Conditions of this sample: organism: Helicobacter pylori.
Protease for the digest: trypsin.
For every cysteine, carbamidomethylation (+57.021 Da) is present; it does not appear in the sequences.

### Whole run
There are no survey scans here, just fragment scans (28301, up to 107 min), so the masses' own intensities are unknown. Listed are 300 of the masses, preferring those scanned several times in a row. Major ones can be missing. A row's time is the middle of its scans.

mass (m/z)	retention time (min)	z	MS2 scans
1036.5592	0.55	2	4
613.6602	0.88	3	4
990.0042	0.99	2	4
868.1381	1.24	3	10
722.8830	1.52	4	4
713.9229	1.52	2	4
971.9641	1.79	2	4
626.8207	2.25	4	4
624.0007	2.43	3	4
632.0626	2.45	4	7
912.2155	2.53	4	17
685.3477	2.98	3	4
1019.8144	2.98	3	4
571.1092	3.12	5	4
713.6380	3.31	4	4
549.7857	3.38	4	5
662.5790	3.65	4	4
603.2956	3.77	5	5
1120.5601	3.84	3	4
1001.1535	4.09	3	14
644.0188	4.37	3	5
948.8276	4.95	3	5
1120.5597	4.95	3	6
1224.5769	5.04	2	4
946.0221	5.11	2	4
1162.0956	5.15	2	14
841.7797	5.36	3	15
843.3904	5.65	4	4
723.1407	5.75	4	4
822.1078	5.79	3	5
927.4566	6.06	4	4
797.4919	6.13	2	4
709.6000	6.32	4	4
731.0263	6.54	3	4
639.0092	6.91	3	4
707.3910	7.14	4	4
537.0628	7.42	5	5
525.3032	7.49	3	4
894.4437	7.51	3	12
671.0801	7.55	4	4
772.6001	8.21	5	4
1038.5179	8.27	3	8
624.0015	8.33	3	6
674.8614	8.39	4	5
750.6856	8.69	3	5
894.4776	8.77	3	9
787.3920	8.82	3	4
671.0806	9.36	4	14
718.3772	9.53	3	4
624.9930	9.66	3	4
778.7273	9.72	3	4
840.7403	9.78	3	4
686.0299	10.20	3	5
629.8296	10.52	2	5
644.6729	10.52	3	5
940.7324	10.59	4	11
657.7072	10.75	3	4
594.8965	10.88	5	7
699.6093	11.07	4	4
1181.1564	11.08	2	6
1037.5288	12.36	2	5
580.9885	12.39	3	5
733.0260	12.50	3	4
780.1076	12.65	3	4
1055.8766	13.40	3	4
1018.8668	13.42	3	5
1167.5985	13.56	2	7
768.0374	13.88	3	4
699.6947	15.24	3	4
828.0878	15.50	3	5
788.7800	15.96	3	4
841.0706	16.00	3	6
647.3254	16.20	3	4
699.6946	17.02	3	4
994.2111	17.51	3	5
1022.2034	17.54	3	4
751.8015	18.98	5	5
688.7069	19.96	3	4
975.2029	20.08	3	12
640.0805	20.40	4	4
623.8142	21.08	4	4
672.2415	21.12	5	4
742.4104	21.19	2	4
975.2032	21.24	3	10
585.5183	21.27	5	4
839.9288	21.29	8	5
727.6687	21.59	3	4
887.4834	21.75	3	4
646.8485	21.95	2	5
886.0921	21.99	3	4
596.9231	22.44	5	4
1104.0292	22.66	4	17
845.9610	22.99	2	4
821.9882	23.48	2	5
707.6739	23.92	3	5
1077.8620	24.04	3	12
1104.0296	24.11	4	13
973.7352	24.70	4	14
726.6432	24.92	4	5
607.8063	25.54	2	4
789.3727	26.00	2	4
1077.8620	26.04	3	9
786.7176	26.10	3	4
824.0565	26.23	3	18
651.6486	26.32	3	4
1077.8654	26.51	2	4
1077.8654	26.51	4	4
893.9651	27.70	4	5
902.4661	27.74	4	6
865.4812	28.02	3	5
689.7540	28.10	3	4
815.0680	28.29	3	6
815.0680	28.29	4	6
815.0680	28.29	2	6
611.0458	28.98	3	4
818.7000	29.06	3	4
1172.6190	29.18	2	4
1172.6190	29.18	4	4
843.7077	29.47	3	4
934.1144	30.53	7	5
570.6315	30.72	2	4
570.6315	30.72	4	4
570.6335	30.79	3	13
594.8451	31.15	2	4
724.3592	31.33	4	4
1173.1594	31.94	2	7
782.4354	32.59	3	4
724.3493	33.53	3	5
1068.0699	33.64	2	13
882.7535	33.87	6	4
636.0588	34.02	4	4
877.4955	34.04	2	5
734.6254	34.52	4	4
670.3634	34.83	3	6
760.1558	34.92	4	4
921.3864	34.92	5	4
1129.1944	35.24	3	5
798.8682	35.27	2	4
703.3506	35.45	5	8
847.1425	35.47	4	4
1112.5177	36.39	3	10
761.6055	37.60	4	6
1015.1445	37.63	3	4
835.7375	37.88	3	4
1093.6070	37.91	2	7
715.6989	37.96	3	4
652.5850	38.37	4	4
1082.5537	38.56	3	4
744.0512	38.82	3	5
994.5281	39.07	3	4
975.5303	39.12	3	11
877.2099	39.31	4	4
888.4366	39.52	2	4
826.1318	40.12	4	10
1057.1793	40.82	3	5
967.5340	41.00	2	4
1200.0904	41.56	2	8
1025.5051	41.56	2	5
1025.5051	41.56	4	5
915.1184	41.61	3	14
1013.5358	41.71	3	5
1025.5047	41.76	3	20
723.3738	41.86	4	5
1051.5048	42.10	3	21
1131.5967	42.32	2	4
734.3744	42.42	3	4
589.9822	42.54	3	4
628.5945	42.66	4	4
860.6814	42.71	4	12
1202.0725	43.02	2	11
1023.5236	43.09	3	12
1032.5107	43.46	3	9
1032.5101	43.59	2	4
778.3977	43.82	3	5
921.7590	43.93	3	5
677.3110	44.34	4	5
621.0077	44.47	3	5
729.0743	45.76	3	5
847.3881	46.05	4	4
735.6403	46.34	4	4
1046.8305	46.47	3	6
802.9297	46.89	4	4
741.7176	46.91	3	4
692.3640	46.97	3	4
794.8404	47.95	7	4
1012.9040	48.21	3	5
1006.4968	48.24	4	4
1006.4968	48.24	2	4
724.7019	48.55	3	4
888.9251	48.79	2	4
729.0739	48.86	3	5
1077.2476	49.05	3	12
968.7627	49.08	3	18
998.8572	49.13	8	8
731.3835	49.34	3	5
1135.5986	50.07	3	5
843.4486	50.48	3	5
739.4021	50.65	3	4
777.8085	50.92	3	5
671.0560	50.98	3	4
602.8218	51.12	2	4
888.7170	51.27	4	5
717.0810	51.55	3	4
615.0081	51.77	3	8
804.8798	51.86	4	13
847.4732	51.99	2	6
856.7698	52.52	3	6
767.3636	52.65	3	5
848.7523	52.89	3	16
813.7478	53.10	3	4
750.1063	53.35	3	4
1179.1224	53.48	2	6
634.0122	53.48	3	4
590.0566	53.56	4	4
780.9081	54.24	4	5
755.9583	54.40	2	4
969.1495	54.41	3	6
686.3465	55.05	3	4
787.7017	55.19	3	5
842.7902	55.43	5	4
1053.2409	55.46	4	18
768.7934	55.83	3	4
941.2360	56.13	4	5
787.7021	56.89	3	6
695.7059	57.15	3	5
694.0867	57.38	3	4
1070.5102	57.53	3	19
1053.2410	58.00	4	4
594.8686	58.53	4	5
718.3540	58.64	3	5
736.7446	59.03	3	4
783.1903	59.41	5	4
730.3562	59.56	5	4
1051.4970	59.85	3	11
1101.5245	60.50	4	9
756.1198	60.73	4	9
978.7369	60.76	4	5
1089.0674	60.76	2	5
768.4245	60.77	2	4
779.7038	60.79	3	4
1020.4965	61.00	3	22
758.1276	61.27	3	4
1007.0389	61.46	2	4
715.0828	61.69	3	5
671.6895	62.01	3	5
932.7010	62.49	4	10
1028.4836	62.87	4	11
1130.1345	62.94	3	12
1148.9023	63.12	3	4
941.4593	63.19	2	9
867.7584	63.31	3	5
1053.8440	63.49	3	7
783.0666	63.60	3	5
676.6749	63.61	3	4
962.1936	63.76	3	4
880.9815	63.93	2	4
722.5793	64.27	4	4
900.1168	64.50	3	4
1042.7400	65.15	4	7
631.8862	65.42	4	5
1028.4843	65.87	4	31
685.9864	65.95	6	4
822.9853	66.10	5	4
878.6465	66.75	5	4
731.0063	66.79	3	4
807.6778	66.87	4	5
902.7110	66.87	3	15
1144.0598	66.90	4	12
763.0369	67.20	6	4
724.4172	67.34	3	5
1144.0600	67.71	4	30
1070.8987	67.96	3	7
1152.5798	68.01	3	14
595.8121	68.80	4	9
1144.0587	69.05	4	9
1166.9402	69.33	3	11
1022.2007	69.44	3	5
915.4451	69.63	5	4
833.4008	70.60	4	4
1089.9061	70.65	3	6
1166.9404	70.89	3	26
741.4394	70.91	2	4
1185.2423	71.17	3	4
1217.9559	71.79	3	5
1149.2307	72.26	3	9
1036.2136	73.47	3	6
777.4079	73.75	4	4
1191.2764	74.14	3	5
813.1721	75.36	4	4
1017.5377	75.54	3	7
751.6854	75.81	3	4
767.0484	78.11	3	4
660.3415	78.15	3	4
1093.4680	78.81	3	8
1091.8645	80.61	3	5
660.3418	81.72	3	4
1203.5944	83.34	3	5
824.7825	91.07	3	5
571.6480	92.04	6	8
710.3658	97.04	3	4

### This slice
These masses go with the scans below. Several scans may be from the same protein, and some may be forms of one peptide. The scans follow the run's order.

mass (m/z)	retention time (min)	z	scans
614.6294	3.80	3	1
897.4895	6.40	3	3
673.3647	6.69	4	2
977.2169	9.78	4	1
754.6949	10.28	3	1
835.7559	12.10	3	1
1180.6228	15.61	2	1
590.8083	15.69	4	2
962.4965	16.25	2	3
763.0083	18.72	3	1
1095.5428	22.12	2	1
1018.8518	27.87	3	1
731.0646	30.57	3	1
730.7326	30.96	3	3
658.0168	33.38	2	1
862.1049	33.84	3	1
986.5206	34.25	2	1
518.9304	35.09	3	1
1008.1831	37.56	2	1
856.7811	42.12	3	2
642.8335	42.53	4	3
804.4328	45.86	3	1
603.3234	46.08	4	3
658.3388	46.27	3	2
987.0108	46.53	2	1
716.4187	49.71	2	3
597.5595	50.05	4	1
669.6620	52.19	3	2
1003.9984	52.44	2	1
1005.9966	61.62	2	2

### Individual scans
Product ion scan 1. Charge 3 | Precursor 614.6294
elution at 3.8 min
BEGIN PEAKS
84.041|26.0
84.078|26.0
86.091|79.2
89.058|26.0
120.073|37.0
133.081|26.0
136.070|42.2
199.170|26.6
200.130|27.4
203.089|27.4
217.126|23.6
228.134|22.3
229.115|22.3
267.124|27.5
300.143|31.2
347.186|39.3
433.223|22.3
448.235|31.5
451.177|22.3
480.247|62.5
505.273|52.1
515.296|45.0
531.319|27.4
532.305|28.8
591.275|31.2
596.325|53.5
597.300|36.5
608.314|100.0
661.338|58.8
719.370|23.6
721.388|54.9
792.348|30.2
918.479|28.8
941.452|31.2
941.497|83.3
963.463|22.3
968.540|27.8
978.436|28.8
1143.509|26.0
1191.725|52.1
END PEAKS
Peptide candidates: {"TSGAEWGLVGYIQGTFR": "low, 60%", "something unlisted": "low, 40%"}
Source protein: a variant or close relative of Toxin (F7218_05675, A0A7K1P1H8), if the peptide is right
Peaks accounted for: 608.31 (y5), 721.39 (y6), 941.50 (y8)

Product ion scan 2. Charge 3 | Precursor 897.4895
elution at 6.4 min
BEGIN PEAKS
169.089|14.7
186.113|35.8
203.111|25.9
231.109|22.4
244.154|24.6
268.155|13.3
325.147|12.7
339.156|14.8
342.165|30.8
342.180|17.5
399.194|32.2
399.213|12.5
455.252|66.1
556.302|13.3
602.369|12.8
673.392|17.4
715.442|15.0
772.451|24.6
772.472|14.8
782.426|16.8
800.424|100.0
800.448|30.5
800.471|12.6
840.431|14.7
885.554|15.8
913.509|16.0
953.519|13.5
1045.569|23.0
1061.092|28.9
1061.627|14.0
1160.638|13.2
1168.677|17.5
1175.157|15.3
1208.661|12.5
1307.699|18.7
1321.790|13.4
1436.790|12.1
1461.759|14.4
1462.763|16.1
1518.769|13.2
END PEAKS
Peptide candidates: {"NVQIDPLFRPNDIAAIIPFTPNPK": "high, 90%"}
Source protein: TonB-dependent receptor (AM496_06355, A0ABD4B4G9)
Peaks accounted for: 556.30 (y5), 800.42 (y7), 913.51 (y8), 1168.68 (y11), 1061.09 (y19++), 1175.16 (y21++), 342.18 (b3), 455.25 (b4), 782.43 (y7-H2O), 325.15 (b3-NH3)

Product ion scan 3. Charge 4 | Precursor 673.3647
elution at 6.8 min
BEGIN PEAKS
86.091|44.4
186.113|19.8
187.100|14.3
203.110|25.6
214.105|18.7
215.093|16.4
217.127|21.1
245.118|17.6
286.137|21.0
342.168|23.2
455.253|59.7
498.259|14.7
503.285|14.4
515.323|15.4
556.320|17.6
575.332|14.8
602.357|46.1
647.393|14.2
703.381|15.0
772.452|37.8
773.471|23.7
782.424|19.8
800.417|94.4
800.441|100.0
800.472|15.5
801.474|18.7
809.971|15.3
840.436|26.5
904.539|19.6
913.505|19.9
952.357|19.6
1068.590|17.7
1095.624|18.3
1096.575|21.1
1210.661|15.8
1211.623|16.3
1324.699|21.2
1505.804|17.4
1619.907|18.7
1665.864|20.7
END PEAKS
The same neutral mass as scan 2, in a different charge state and at about the same time. Shared peaks include that scan's b4, y7 and y8.
Peptide candidates: {"NVQIDPLFRPNDIAAIIPFTPNPK": "low, 60%", "something unlisted": "low, 40%"}
Source protein: TonB-dependent receptor (AM496_06355, A0ABD4B4G9), if the peptide is right
Peaks accounted for: 556.32 (y5), 703.38 (y6), 800.44 (y7), 913.51 (y8), 455.25 (b4), 782.42 (y7-H2O), 1505.80 (b13-NH3)

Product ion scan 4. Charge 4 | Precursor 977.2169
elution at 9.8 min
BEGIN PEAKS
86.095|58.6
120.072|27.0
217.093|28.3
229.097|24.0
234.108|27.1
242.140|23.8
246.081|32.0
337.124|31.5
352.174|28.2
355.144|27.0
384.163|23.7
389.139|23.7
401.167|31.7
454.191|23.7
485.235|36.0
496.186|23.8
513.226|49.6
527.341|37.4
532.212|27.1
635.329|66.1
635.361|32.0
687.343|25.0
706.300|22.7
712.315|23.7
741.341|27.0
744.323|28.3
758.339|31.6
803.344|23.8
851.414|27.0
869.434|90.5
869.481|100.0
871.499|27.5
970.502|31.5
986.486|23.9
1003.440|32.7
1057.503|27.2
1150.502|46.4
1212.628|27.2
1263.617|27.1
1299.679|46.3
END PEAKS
Peptide candidates: {"AGLQDSWMNFIVNNGNLNATNANFSNQTPHGGFNLK": "low, 60%", "something unlisted": "low, 40%"}
Source protein: Toxin (F7218_05675, A0A7K1P1H8), if the peptide is right
Peaks accounted for: 635.36 (y6), 970.50 (y9), 1212.63 (y11), 485.24 (b5), 758.34 (b7), 1003.44 (b9), 1150.50 (b10), 1263.62 (y24-H2O++), 86.10 (imm(L/I))

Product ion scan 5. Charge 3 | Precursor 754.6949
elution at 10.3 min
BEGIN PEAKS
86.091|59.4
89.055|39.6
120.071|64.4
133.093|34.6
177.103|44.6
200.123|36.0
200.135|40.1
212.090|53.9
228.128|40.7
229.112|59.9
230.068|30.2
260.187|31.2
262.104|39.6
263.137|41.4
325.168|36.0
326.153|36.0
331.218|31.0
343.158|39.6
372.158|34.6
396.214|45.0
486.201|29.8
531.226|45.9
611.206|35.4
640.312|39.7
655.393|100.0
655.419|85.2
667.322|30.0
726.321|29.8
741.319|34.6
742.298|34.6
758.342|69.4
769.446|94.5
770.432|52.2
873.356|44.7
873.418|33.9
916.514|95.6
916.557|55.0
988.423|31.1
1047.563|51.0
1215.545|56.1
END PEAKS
Peptide candidates: {"KLGMDNVDLNDMFNPNIALK": "high, 90%"}
Source protein: a variant or close relative of Lytic transglycosylase domain-containing protein (HGK51_03165, A0ABD7CCZ3)
Peaks accounted for: 655.42 (y6), 769.45 (y7), 916.51 (y8), 1047.56 (y9), 873.42 (b8), 1215.55 (b11), 343.16 (internal DLN)

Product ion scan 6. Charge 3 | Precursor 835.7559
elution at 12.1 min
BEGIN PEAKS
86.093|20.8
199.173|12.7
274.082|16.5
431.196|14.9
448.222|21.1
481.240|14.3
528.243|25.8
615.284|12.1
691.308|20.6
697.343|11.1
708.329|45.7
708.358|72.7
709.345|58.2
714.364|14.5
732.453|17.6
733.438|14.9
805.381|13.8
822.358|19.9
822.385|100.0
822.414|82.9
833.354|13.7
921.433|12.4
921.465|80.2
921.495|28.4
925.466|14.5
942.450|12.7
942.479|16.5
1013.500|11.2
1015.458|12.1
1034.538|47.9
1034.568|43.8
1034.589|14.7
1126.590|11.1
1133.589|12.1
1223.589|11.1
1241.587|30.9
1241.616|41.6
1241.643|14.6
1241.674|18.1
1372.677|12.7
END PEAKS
Peptide candidates: {"LIGQTNSPMALDMVLVNPYCLR": "high, 90%"}
Source protein: Flagellar assembly factor FliW (fliW1, A0AAD1G3J8)
Peaks accounted for: 708.36 (y5), 822.39 (y6), 921.47 (y7), 1034.54 (y8), 714.36 (b7), 942.48 (b9), 1013.50 (b10), 1126.59 (b11), 1241.62 (b12), 1372.68 (b13), 805.38 (y6-NH3), 697.34 (b7-NH3), 1223.59 (b12-H2O), 431.20 (internal MALD), 86.09 (imm(L/I))

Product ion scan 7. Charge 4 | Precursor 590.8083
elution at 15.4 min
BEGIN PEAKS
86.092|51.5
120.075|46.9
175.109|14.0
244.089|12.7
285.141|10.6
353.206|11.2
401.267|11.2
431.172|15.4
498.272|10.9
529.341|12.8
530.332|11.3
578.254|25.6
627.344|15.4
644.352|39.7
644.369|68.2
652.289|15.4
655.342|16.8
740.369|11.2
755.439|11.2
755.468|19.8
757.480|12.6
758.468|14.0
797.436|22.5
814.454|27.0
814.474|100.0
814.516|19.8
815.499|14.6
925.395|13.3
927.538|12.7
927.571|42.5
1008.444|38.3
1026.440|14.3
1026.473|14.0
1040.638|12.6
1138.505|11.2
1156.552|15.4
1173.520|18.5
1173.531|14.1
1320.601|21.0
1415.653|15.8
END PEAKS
Peptide candidates: {"TNATHSNAQTFFILGINEILR": "high, 90%"}
Source protein: Lytic transglycosylase domain-containing protein (HGK51_03165, A0ABD7CCZ3)
Peaks accounted for: 530.33 (y4), 644.37 (y5), 814.47 (y7), 927.57 (y8), 1040.64 (y9), 925.40 (b9), 1026.47 (b10), 1173.53 (b11), 1320.60 (b12), 627.34 (y5-NH3), 797.44 (y7-NH3), 1008.44 (b10-H2O), 578.25 (b11-H2O++), 652.29 (b12-NH3++), 1415.65 (b13-H2O)

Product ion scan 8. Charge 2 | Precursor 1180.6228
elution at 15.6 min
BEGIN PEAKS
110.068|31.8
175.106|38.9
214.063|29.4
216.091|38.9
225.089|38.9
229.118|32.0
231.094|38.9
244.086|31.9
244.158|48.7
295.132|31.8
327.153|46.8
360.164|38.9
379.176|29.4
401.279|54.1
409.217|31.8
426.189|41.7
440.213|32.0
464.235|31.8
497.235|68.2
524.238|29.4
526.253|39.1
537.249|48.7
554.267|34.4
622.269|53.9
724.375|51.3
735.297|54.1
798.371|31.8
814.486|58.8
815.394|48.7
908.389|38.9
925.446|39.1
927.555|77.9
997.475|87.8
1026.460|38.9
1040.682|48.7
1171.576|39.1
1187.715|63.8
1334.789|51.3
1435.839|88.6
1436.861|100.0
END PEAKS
The same neutral mass as scan 7, at another charge and at about the same time. The peaks in common include that scan's b10, y7 and y8.
Peptide candidates: {"TNATHSNAQTFFILGINEILR": "high, 90%"}
Source protein: Lytic transglycosylase domain-containing protein (HGK51_03165, A0ABD7CCZ3)
Peaks accounted for: 401.28 (y3), 814.49 (y7), 927.56 (y8), 1187.72 (y10), 1334.79 (y11), 1435.84 (y12), 1026.46 (b10), 908.39 (b9-NH3), 110.07 (imm(H))

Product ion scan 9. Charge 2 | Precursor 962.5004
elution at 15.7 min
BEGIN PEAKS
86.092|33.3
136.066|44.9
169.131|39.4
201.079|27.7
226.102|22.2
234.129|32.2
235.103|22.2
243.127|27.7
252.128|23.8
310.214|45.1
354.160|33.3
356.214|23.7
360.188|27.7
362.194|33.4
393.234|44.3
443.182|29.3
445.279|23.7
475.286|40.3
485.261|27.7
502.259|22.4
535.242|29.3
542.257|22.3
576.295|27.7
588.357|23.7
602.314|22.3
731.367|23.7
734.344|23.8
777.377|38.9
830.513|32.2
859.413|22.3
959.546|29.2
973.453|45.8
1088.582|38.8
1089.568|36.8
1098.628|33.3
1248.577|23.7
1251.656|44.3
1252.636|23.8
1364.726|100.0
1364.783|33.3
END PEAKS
Peptide candidates: {"EAYPVLYEELEILQSK": "high, 90%"}
Source protein: Lytic transglycosylase domain-containing protein (HGK51_03165, A0ABD7CCZ3)
Peaks accounted for: 475.29 (y4), 830.51 (y7), 959.55 (y8), 1088.58 (y9), 1251.66 (y10), 1364.73 (y11), 542.26 (b5-H2O), 310.21 (internal PVL), 485.26 (internal ELEI), 535.24 (internal LYEE), 731.37 (internal PVLYEE)

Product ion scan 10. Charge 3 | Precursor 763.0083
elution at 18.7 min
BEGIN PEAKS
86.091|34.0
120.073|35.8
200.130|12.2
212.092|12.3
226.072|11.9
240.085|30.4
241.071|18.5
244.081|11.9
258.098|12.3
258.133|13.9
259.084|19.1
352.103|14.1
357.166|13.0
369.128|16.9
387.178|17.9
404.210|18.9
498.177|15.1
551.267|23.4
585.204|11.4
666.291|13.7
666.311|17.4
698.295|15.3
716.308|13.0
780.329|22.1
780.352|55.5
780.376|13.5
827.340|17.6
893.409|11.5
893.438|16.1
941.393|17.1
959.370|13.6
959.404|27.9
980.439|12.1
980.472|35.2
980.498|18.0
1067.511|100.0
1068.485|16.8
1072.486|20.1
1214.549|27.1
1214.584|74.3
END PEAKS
Peptide candidates: {"EQEESLENIFSSLNDFQEK with an M+1 precursor": "moderate, 75%", "EQEESLEDIFSSLNDFQEK": "very low, 15%"}
The evidence is split between these peptides.
Peaks accounted for (best match): 404.21 (y3), 666.31 (y5), 780.35 (y6), 893.44 (y7), 980.47 (y8), 1067.51 (y9), 1214.58 (y10), 716.31 (b6), 959.40 (b8), 1072.49 (b9), 498.18 (b4-H2O), 585.20 (b5-H2O), 698.30 (b6-H2O), 827.34 (b7-H2O), 941.39 (b8-H2O)

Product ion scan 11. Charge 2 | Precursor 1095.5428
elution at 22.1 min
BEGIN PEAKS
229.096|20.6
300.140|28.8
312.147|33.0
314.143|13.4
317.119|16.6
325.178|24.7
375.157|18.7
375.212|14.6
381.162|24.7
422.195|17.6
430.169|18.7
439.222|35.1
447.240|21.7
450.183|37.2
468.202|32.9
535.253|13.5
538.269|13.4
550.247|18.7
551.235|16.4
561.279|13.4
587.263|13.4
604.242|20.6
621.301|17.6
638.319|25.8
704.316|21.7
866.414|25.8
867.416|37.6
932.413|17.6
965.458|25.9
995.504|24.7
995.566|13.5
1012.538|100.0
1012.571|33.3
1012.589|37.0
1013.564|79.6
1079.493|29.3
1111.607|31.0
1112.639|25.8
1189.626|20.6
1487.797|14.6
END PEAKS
Peptide candidates: {"(pyro)-QSLSSFANNFVPGGLNQALDK": "low, 60%", "something unlisted": "low, 40%"}
Source protein: Toxin (F7218_05675, A0A7K1P1H8), if the peptide is right
Peaks accounted for: 1012.54 (y10), 1111.61 (y11), 704.32 (b7), 932.41 (b9), 1079.49 (b10), 995.50 (y10-NH3), 468.20 (b5-H2O), 314.14 (internal NQA)

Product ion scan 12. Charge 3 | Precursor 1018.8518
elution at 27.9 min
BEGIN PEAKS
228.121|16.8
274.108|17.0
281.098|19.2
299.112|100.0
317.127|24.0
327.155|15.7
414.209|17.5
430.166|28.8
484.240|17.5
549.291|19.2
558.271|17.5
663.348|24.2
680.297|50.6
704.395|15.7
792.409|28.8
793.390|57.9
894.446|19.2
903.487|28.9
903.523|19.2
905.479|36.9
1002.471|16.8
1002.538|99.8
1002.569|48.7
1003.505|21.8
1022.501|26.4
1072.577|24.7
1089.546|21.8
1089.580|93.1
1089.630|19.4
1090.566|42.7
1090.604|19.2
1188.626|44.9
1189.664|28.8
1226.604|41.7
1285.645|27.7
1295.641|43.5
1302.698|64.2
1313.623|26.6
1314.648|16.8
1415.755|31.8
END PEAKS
Peptide candidates: {"DWQLHITQGFSPSAALNVSPLENLNFR": "very high, 99%"}
Source protein: TonB-dependent receptor (AM496_06355, A0ABD4B4G9)
Peaks accounted for: 663.35 (y5), 792.41 (y6), 905.48 (y7), 1002.54 (y8), 1089.58 (y9), 1188.63 (y10), 1302.70 (y11), 1415.76 (y12), 430.17 (b3), 793.39 (b6), 894.45 (b7), 1022.50 (b8), 1226.60 (b10), 1313.62 (b11), 1285.65 (y11-NH3), 1295.64 (b11-H2O)

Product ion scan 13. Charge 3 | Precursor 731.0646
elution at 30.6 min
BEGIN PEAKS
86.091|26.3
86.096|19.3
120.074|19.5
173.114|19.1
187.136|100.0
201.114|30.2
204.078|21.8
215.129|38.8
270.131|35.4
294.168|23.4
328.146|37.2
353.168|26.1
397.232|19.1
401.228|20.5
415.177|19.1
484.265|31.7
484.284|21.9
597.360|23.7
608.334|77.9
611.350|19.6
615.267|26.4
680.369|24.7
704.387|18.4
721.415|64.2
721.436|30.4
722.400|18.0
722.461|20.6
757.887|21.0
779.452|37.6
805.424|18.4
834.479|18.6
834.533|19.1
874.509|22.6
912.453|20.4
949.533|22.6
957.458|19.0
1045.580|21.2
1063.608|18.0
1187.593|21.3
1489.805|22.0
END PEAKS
Peptide candidates: {"TLSSLLSPTEVNN(deam)LLGVSAFK": "low, 55%", "TLSSLLSPTEVNNLLGVSAFK with an M+1 precursor": "very low, 15%", "something unlisted": "very low, 30%"}
A deamidated peptide is hard to tell from a heavier isotope of the unmodified one.
Source protein: a variant or close relative of Toxin (F7218_05675, A0A7K1P1H8), if the peptide is right
Peaks accounted for (best match): 608.33 (y6), 721.42 (y7), 949.53 (y9), 1489.81 (y14), 1045.58 (y20++), 704.39 (y7-NH3), 484.28 (b5-H2O), 597.36 (b6-H2O), 86.10 (imm(L/I))

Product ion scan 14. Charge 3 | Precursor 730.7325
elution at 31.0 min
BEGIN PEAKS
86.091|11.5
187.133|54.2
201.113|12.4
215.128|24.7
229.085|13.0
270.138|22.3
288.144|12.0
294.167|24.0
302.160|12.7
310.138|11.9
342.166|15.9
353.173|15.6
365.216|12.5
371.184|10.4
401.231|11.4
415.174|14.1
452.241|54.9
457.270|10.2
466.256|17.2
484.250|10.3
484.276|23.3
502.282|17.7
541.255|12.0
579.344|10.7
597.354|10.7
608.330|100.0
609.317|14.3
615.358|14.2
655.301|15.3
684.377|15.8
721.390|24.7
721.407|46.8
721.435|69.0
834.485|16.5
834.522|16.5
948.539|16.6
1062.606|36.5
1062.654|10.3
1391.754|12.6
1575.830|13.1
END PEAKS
Peptide candidates: {"TLSSLLSPTEVNNLLGVSAFK": "very high, 99%"}
Source protein: a variant or close relative of Toxin (F7218_05675, A0A7K1P1H8)
Peaks accounted for: 365.22 (y3), 452.24 (y4), 608.33 (y6), 721.44 (y7), 834.52 (y8), 948.54 (y9), 1062.61 (y10), 1391.75 (y13), 1575.83 (y15), 502.28 (b5), 615.36 (b6), 466.26 (y9-NH3++), 371.18 (b4-H2O), 484.28 (b5-H2O), 597.35 (b6-H2O), 684.38 (b7-H2O), 541.26 (internal PTEVN), 655.30 (internal PTEVNN)

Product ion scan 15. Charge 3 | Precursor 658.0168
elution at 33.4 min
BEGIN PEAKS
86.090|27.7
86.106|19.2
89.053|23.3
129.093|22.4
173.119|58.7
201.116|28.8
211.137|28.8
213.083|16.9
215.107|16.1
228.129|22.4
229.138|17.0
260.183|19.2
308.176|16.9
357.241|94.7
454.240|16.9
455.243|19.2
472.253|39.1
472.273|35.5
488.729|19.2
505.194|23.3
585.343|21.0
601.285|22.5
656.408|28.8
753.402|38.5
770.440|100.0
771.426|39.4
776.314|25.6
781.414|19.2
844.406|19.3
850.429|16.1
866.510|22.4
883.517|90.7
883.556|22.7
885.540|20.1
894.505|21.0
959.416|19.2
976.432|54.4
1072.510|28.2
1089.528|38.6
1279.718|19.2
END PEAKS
Peptide candidates: {"TVGDVFGENGLLNALDPIK": "high, 90%"}
Source protein: Toxin (F7218_05675, A0A7K1P1H8)
Peaks accounted for: 472.27 (y4), 656.41 (y6), 770.44 (y7), 883.52 (y8), 976.43 (b10), 1089.53 (b11), 455.24 (y4-NH3), 228.13 (y4-NH3++), 753.40 (y7-NH3), 866.51 (y8-NH3), 959.42 (b10-NH3), 1072.51 (b11-NH3)

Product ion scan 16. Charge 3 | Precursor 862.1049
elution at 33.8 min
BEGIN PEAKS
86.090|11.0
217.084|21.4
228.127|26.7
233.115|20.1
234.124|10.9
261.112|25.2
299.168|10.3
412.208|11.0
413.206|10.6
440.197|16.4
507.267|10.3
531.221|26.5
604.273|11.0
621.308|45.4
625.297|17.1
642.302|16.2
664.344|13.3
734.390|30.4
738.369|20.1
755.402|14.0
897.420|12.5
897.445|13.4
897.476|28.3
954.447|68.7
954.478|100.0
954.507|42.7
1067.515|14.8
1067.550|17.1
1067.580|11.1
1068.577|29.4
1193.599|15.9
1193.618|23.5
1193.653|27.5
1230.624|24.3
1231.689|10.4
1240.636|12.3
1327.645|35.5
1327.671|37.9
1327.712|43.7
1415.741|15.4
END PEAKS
Peptide candidates: {"QTNLGQLLNSTSPYLGYINANFR": "high, 90%"}
Source protein: Toxin (F7218_05675, A0A7K1P1H8)
Peaks accounted for: 507.27 (y4), 621.31 (y5), 734.39 (y6), 897.45 (y7), 954.48 (y8), 1067.55 (y9), 1230.62 (y10), 1327.67 (y11), 664.34 (y11++), 755.40 (b7), 604.27 (y5-NH3), 625.30 (b6-NH3), 738.37 (b7-NH3), 299.17 (internal LGQ)

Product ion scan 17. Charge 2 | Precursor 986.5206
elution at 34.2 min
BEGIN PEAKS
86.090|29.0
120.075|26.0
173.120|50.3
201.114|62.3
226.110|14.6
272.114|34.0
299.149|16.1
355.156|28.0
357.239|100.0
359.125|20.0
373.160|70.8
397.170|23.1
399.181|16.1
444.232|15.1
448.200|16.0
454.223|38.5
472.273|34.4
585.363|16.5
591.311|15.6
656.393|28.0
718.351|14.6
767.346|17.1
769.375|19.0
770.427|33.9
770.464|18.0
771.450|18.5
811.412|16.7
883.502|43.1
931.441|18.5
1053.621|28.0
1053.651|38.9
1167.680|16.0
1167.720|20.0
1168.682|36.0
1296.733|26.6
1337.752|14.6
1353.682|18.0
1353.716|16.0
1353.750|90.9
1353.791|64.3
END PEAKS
The same neutral mass as scan 15, in a different charge state. Recurring here: scan 15's y4, y6 and y7.
Peptide candidates: {"TVGDVFGENGLLNALDPIK": "high, 90%"}
Source protein: Toxin (F7218_05675, A0A7K1P1H8)
Peaks accounted for: 472.27 (y4), 585.36 (y5), 656.39 (y6), 770.43 (y7), 1053.62 (y10), 1167.68 (y11), 1296.73 (y12), 1353.75 (y13), 355.16 (b4-H2O), 454.22 (b5-H2O)

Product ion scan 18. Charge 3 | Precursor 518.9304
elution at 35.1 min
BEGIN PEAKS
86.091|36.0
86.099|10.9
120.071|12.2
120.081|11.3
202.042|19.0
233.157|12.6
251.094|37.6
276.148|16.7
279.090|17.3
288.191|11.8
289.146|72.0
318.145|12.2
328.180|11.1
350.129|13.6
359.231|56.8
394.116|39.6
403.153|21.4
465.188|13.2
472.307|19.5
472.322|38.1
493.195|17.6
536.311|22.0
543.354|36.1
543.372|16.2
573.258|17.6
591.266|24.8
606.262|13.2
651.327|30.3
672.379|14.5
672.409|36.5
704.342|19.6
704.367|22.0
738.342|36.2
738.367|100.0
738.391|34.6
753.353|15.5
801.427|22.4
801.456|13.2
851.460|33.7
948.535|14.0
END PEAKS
Peptide candidates: {"DYDVLFEEAIALR with an M+1 precursor": "high, 85%", "something unlisted": "very low, 15%"}
Source protein: 26 kDa antigen (F7218_02555, Q93SI8)
Peaks accounted for: 472.32 (y4), 543.35 (y5), 672.41 (y6), 801.46 (y7), 948.54 (y8), 493.20 (b4), 753.35 (b6), 86.10 (imm(L/I)), 120.08 (imm(F))

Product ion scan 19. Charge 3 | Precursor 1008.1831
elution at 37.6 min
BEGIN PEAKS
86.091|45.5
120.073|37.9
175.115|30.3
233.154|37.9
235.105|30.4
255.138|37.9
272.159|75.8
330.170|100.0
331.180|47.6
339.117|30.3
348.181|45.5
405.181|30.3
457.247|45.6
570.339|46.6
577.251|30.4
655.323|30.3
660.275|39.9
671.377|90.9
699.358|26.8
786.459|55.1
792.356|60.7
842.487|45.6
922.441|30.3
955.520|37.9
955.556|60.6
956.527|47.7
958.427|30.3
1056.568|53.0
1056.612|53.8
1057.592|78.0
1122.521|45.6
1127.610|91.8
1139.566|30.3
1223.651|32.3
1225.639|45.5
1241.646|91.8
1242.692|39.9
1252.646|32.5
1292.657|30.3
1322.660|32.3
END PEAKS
Peptide candidates: {"LSFISKDFSNISLDTLNATNGLTLNAPR": "high, 85%", "something unlisted": "very low, 15%"}
Source protein: a variant or close relative of Toxin (F7218_05675, A0A7K1P1H8)
Peaks accounted for: 175.12 (y1), 457.25 (y4), 671.38 (y6), 955.52 (y9), 1056.57 (y10), 1127.61 (y11), 1241.65 (y12), 1139.57 (b10), 1252.65 (b11), 1322.66 (b12-NH3), 272.16 (internal GLT)

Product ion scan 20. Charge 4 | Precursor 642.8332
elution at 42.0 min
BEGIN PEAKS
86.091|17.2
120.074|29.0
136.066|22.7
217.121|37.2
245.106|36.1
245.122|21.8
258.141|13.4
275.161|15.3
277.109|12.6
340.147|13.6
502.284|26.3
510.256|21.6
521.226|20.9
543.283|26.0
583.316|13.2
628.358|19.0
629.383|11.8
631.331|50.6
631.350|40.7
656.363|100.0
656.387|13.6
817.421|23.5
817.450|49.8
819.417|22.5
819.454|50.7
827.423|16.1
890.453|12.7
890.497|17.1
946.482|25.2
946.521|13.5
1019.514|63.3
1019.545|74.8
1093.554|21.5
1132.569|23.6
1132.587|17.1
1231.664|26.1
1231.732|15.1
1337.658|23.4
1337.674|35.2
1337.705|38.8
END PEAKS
Peptide candidates: {"LRESGIYAEIVPFFESVENIQK": "high, 90%"}
Source protein: GMP synthase [glutamine-hydrolyzing] (guaA, Q9ZKG4)
Peaks accounted for: 631.35 (y5), 817.45 (y7), 946.48 (y8), 1093.55 (y9), 1337.67 (y11), 543.28 (b5), 656.36 (b6), 1019.51 (b9), 510.26 (b9++), 1132.59 (b10), 1231.66 (b11), 258.14 (y2-NH3)

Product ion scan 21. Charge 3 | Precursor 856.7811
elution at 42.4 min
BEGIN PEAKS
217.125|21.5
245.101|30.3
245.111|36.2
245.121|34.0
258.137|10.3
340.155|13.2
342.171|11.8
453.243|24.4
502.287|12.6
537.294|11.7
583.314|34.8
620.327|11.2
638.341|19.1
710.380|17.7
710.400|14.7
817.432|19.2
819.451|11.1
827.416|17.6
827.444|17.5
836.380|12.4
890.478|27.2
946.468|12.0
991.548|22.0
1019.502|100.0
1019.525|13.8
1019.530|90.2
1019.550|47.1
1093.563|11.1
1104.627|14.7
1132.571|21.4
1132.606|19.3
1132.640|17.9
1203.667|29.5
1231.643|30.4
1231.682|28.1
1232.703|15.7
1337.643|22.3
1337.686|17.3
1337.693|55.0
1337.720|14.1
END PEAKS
The same neutral mass as scan 20, at another charge and at about the same time. The peaks in common include scan 20's b9, b10, b11, y9 and y11.
Peptide candidates: {"LRESGIYAEIVPFFESVENIQK": "high, 90%"}
Source protein: GMP synthase [glutamine-hydrolyzing] (guaA, Q9ZKG4)
Peaks accounted for: 1093.56 (y9), 1337.69 (y11), 819.45 (b7), 890.48 (b8), 1019.53 (b9), 1132.61 (b10), 1231.68 (b11), 710.38 (y12-NH3++)

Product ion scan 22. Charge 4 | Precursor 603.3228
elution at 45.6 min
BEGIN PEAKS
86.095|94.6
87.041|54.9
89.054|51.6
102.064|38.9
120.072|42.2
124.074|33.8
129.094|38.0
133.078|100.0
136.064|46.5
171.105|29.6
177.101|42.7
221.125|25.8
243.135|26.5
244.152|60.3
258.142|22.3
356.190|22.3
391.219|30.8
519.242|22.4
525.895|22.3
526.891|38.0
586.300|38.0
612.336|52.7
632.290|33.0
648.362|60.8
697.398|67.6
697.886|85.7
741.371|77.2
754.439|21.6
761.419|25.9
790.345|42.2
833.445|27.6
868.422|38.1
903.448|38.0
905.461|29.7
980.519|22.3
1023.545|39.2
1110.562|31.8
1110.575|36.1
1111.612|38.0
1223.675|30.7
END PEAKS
Peptide candidates: {"GALNKEQYLGLLSDFLEKFPK": "high, 90%"}
Source protein: 3'-5' exonuclease (HGK51_03360, A0ABD7CCB3)
Peaks accounted for: 648.36 (y5), 1023.55 (y8), 1110.58 (y9), 1223.68 (y10), 612.34 (y10++), 697.40 (y12++), 761.42 (y19+++), 356.19 (b4), 86.10 (imm(L/I))

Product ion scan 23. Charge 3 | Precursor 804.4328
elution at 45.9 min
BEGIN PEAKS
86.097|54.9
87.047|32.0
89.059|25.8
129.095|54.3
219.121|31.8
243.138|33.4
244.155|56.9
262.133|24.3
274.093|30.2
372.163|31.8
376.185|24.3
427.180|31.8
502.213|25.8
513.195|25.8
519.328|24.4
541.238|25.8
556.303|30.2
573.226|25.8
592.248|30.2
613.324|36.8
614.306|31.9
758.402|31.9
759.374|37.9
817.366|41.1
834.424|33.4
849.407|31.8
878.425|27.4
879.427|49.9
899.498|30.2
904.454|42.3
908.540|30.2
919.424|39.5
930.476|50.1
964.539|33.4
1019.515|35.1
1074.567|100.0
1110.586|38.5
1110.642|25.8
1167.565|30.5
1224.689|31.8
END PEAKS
Peptide candidates: {"GALNKEQYLGLLSDFLEKFPK with an M+1 precursor": "moderate, 80%", "something unlisted": "very low, 20%"}
Source protein: 3'-5' exonuclease (HGK51_03360, A0ABD7CCB3), if the peptide is right
Peaks accounted for: 519.33 (y4), 908.54 (y7), 1110.59 (y9), 899.50 (y15++), 613.32 (b6), 904.45 (b8), 1074.57 (b10), 376.19 (internal DFL), 86.10 (imm(L/I))

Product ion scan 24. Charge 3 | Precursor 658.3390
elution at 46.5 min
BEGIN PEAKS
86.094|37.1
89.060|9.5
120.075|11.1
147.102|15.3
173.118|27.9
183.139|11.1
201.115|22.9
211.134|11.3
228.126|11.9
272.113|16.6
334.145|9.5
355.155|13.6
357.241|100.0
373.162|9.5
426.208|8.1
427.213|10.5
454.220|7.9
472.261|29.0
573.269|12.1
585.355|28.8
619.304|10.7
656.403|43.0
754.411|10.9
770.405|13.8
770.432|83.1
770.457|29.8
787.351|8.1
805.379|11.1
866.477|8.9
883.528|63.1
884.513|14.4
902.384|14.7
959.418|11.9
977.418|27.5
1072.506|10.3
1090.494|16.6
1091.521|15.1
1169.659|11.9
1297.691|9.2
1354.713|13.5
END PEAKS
Against scan 15, this peptide measures about 0.97 Da heavier. Shared peaks include scan 15's y6, y7 and y8. Shifted by that mass: that scan's b10 to 977.42, b11 to 1090.49.
Peptide candidates: {"TVGDVFGEN(deam)GLLNALDPIK": "high, 90%"}
Source protein: Toxin (F7218_05675, A0A7K1P1H8)
Peaks accounted for: 357.24 (y3), 585.36 (y5), 656.40 (y6), 770.43 (y7), 883.53 (y8), 1297.69 (y12), 1354.71 (y13), 373.16 (b4), 619.30 (b6), 805.38 (b8), 977.42 (b10), 1090.49 (b11), 228.13 (y4-NH3++), 866.48 (y8-NH3), 355.16 (b4-H2O), 454.22 (b5-H2O), 787.35 (b8-H2O), 902.38 (b9-H2O), 959.42 (b10-H2O), 1072.51 (b11-H2O), 86.09 (imm(L/I))

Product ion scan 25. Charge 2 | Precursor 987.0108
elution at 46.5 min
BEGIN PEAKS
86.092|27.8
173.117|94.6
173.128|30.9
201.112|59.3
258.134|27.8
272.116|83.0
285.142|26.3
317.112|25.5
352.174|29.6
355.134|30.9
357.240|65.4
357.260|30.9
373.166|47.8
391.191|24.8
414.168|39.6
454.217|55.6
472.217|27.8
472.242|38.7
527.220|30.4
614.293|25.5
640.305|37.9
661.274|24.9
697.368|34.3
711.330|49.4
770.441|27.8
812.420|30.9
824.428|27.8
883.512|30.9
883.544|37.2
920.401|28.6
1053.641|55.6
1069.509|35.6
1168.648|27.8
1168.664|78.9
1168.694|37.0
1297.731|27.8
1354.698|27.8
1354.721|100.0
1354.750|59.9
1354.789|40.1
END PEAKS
Same neutral mass as scan 24, at another charge and at about the same time. The peaks in common include that scan's b4, y7, y8 and y13.
Peptide candidates: {"TVGDVFGEN(deam)GLLNALDPIK": "high, 90%"}
Source protein: Toxin (F7218_05675, A0A7K1P1H8)
Peaks accounted for: 770.44 (y7), 883.51 (y8), 1053.64 (y10), 1168.66 (y11), 1354.72 (y13), 373.17 (b4), 472.24 (b5), 920.40 (b9), 173.13 (a2)

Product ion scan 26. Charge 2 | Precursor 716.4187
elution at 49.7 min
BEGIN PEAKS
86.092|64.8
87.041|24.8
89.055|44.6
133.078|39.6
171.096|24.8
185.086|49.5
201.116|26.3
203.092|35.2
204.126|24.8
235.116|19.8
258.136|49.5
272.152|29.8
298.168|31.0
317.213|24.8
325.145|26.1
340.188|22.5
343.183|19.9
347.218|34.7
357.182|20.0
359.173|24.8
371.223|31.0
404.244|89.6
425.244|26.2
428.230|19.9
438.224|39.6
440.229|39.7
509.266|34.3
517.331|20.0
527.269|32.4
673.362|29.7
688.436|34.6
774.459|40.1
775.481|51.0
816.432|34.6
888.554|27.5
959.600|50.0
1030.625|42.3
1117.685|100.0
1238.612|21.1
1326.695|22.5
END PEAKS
Peptide candidates: not identified

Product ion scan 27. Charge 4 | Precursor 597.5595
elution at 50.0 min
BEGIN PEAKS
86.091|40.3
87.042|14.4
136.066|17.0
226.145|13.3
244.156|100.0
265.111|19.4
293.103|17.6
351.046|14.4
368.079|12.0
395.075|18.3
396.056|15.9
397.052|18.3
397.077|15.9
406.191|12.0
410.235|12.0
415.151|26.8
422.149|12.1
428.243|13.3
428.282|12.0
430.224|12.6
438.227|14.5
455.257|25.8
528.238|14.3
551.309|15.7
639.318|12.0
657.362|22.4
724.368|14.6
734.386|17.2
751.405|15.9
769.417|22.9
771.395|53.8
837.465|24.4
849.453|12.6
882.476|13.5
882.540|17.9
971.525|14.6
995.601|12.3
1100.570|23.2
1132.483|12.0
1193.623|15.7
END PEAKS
Peptide candidates: {"GLGNILSNIIYEESLNDNAIPK": "high, 90%"}
Source protein: Toxin (F7218_05675, A0A7K1P1H8) (or a close relative)
Peaks accounted for: 428.28 (y4), 657.36 (y6), 771.40 (y7), 971.53 (y9), 1100.57 (y10), 455.26 (b5), 769.42 (b8), 995.60 (b10), 438.23 (b5-NH3), 551.31 (b6-NH3), 751.41 (b8-H2O)

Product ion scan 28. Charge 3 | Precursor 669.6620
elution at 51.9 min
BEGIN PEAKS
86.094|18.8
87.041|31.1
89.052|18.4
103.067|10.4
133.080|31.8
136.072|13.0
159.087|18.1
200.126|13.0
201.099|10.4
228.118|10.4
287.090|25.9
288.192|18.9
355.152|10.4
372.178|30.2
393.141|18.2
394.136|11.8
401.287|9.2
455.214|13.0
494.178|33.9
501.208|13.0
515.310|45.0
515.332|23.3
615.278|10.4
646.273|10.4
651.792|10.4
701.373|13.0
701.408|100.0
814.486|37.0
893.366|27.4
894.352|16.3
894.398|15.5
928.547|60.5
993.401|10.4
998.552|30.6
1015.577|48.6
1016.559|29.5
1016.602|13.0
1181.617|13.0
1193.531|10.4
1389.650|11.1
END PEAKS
Peptide candidates: {"DGNITYNDVSNLWNIIR": "high, 90%"}
Source protein: a variant or close relative of Toxin (F7218_05675, A0A7K1P1H8)
Peaks accounted for: 401.29 (y3), 515.33 (y4), 701.41 (y5), 814.49 (y6), 928.55 (y7), 1015.58 (y8), 893.37 (b8), 998.55 (y8-NH3), 646.27 (b6-H2O), 393.14 (internal YND), 86.09 (imm(L/I))

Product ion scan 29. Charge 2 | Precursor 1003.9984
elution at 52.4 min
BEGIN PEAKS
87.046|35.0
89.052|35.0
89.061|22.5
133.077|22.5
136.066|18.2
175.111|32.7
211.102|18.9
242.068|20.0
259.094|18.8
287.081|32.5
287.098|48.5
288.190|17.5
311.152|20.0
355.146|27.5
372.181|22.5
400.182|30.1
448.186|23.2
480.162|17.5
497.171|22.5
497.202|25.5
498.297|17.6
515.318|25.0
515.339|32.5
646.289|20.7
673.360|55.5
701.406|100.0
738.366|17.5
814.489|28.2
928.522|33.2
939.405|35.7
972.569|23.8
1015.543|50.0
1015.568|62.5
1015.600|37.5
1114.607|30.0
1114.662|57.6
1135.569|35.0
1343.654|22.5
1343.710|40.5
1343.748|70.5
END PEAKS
Same neutral mass as scan 28, at another charge. Recurring here: that scan's y4, y5, y6 and y8.
Peptide candidates: {"DGNITYNDVSNLWNIIR": "very high, 99%"}
Source protein: a variant or close relative of Toxin (F7218_05675, A0A7K1P1H8)
Peaks accounted for: 515.34 (y4), 701.41 (y5), 814.49 (y6), 928.52 (y7), 1015.57 (y8), 1343.71 (y11), 287.10 (b3), 400.18 (b4), 498.30 (y4-NH3), 646.29 (b6-H2O)

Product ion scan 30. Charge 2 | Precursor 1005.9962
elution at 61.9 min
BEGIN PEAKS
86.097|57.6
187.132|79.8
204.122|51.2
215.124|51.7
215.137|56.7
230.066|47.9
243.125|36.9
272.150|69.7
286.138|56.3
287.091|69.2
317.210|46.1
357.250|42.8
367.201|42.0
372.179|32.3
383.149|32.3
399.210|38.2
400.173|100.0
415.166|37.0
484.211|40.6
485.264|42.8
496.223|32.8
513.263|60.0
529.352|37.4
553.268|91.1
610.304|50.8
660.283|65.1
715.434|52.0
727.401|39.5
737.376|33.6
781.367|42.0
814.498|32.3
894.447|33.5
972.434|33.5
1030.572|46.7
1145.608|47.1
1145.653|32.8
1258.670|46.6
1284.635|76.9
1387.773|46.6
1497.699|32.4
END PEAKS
Peptide candidates: {"TLGIENVENFINNWYGK": "high, 90%"}
Source protein: Toxin (F7218_05675, A0A7K1P1H8)
Peaks accounted for: 367.20 (y3), 553.27 (y4), 781.37 (y6), 894.45 (y7), 1497.70 (y12), 215.14 (b2), 727.40 (b7), 86.10 (imm(L/I))

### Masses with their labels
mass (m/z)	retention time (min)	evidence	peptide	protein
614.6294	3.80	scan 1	TSGAEWGLVGYIQGTFR (uncertain)	a variant or close relative of Toxin (A0A7K1P1H8), if the peptide is right
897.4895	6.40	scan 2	NVQIDPLFRPNDIAAIIPFTPNPK	TonB-dependent receptor (A0ABD4B4G9)
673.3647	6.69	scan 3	NVQIDPLFRPNDIAAIIPFTPNPK (uncertain)	TonB-dependent receptor (A0ABD4B4G9), if the peptide is right
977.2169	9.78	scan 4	AGLQDSWMNFIVNNGNLNATNANFSNQTPHGGFNLK (uncertain)	Toxin (A0A7K1P1H8), if the peptide is right
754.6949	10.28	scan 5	KLGMDNVDLNDMFNPNIALK	a variant or close relative of Lytic transglycosylase domain-containing protein (A0ABD7CCZ3)
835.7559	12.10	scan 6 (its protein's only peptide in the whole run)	LIGQTNSPMALDMVLVNPYCLR	fliW1 (rests on one peptide)
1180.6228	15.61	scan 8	TNATHSNAQTFFILGINEILR	Lytic transglycosylase domain-containing protein (A0ABD7CCZ3)
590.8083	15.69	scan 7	TNATHSNAQTFFILGINEILR	Lytic transglycosylase domain-containing protein (A0ABD7CCZ3)
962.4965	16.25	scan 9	EAYPVLYEELEILQSK	Lytic transglycosylase domain-containing protein (A0ABD7CCZ3)
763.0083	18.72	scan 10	EQEESLENIFSSLNDFQEK with an M+1 precursor (uncertain)	-
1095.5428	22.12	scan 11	(pyro)-QSLSSFANNFVPGGLNQALDK (uncertain)	Toxin (A0A7K1P1H8), if the peptide is right
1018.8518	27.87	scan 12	DWQLHITQGFSPSAALNVSPLENLNFR	TonB-dependent receptor (A0ABD4B4G9)
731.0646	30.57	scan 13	TLSSLLSPTEVNN(deam)LLGVSAFK (uncertain)	a variant or close relative of Toxin (A0A7K1P1H8), if the peptide is right
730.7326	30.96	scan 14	TLSSLLSPTEVNNLLGVSAFK	a variant or close relative of Toxin (A0A7K1P1H8)
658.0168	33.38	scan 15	TVGDVFGENGLLNALDPIK	Toxin (A0A7K1P1H8)
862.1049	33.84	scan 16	QTNLGQLLNSTSPYLGYINANFR	Toxin (A0A7K1P1H8)
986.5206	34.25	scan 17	TVGDVFGENGLLNALDPIK	Toxin (A0A7K1P1H8)
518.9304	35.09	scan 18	DYDVLFEEAIALR with an M+1 precursor	26 kDa antigen (Q93SI8)
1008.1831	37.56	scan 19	LSFISKDFSNISLDTLNATNGLTLNAPR	a variant or close relative of Toxin (A0A7K1P1H8)
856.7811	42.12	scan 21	LRESGIYAEIVPFFESVENIQK	guaA
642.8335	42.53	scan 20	LRESGIYAEIVPFFESVENIQK	guaA
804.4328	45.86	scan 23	GALNKEQYLGLLSDFLEKFPK with an M+1 precursor (uncertain)	3'-5' exonuclease (A0ABD7CCB3), if the peptide is right
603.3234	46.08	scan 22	GALNKEQYLGLLSDFLEKFPK	3'-5' exonuclease (A0ABD7CCB3)
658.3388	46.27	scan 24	TVGDVFGEN(deam)GLLNALDPIK	Toxin (A0A7K1P1H8)
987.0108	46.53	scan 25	TVGDVFGEN(deam)GLLNALDPIK	Toxin (A0A7K1P1H8)
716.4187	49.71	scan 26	no label	-
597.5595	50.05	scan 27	GLGNILSNIIYEESLNDNAIPK	Toxin (A0A7K1P1H8) (or a close relative)
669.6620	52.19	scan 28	DGNITYNDVSNLWNIIR	a variant or close relative of Toxin (A0A7K1P1H8)
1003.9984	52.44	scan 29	DGNITYNDVSNLWNIIR	a variant or close relative of Toxin (A0A7K1P1H8)
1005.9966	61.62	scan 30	TLGIENVENFINNWYGK	Toxin (A0A7K1P1H8)

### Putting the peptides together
- Scans 2 and 12: 2 peptides of TonB-dependent receptor (AM496_06355, A0ABD4B4G9). These scans cover residues 353-376 and 525-551 of its 811 residues. Scan 3 may belong here too.
- Scans 5, 7, 8 and 9: 3 peptides of Lytic transglycosylase domain-containing protein (HGK51_03165, A0ABD7CCZ3) or of its close relatives.
- Scans 14, 15, 16, 17, 19, 24, 25, 27, 28, 29 and 30: 7 peptides of Toxin (F7218_05675, A0A7K1P1H8) or of its close relatives. Scans 1, 4, 11 and 13 may belong here too.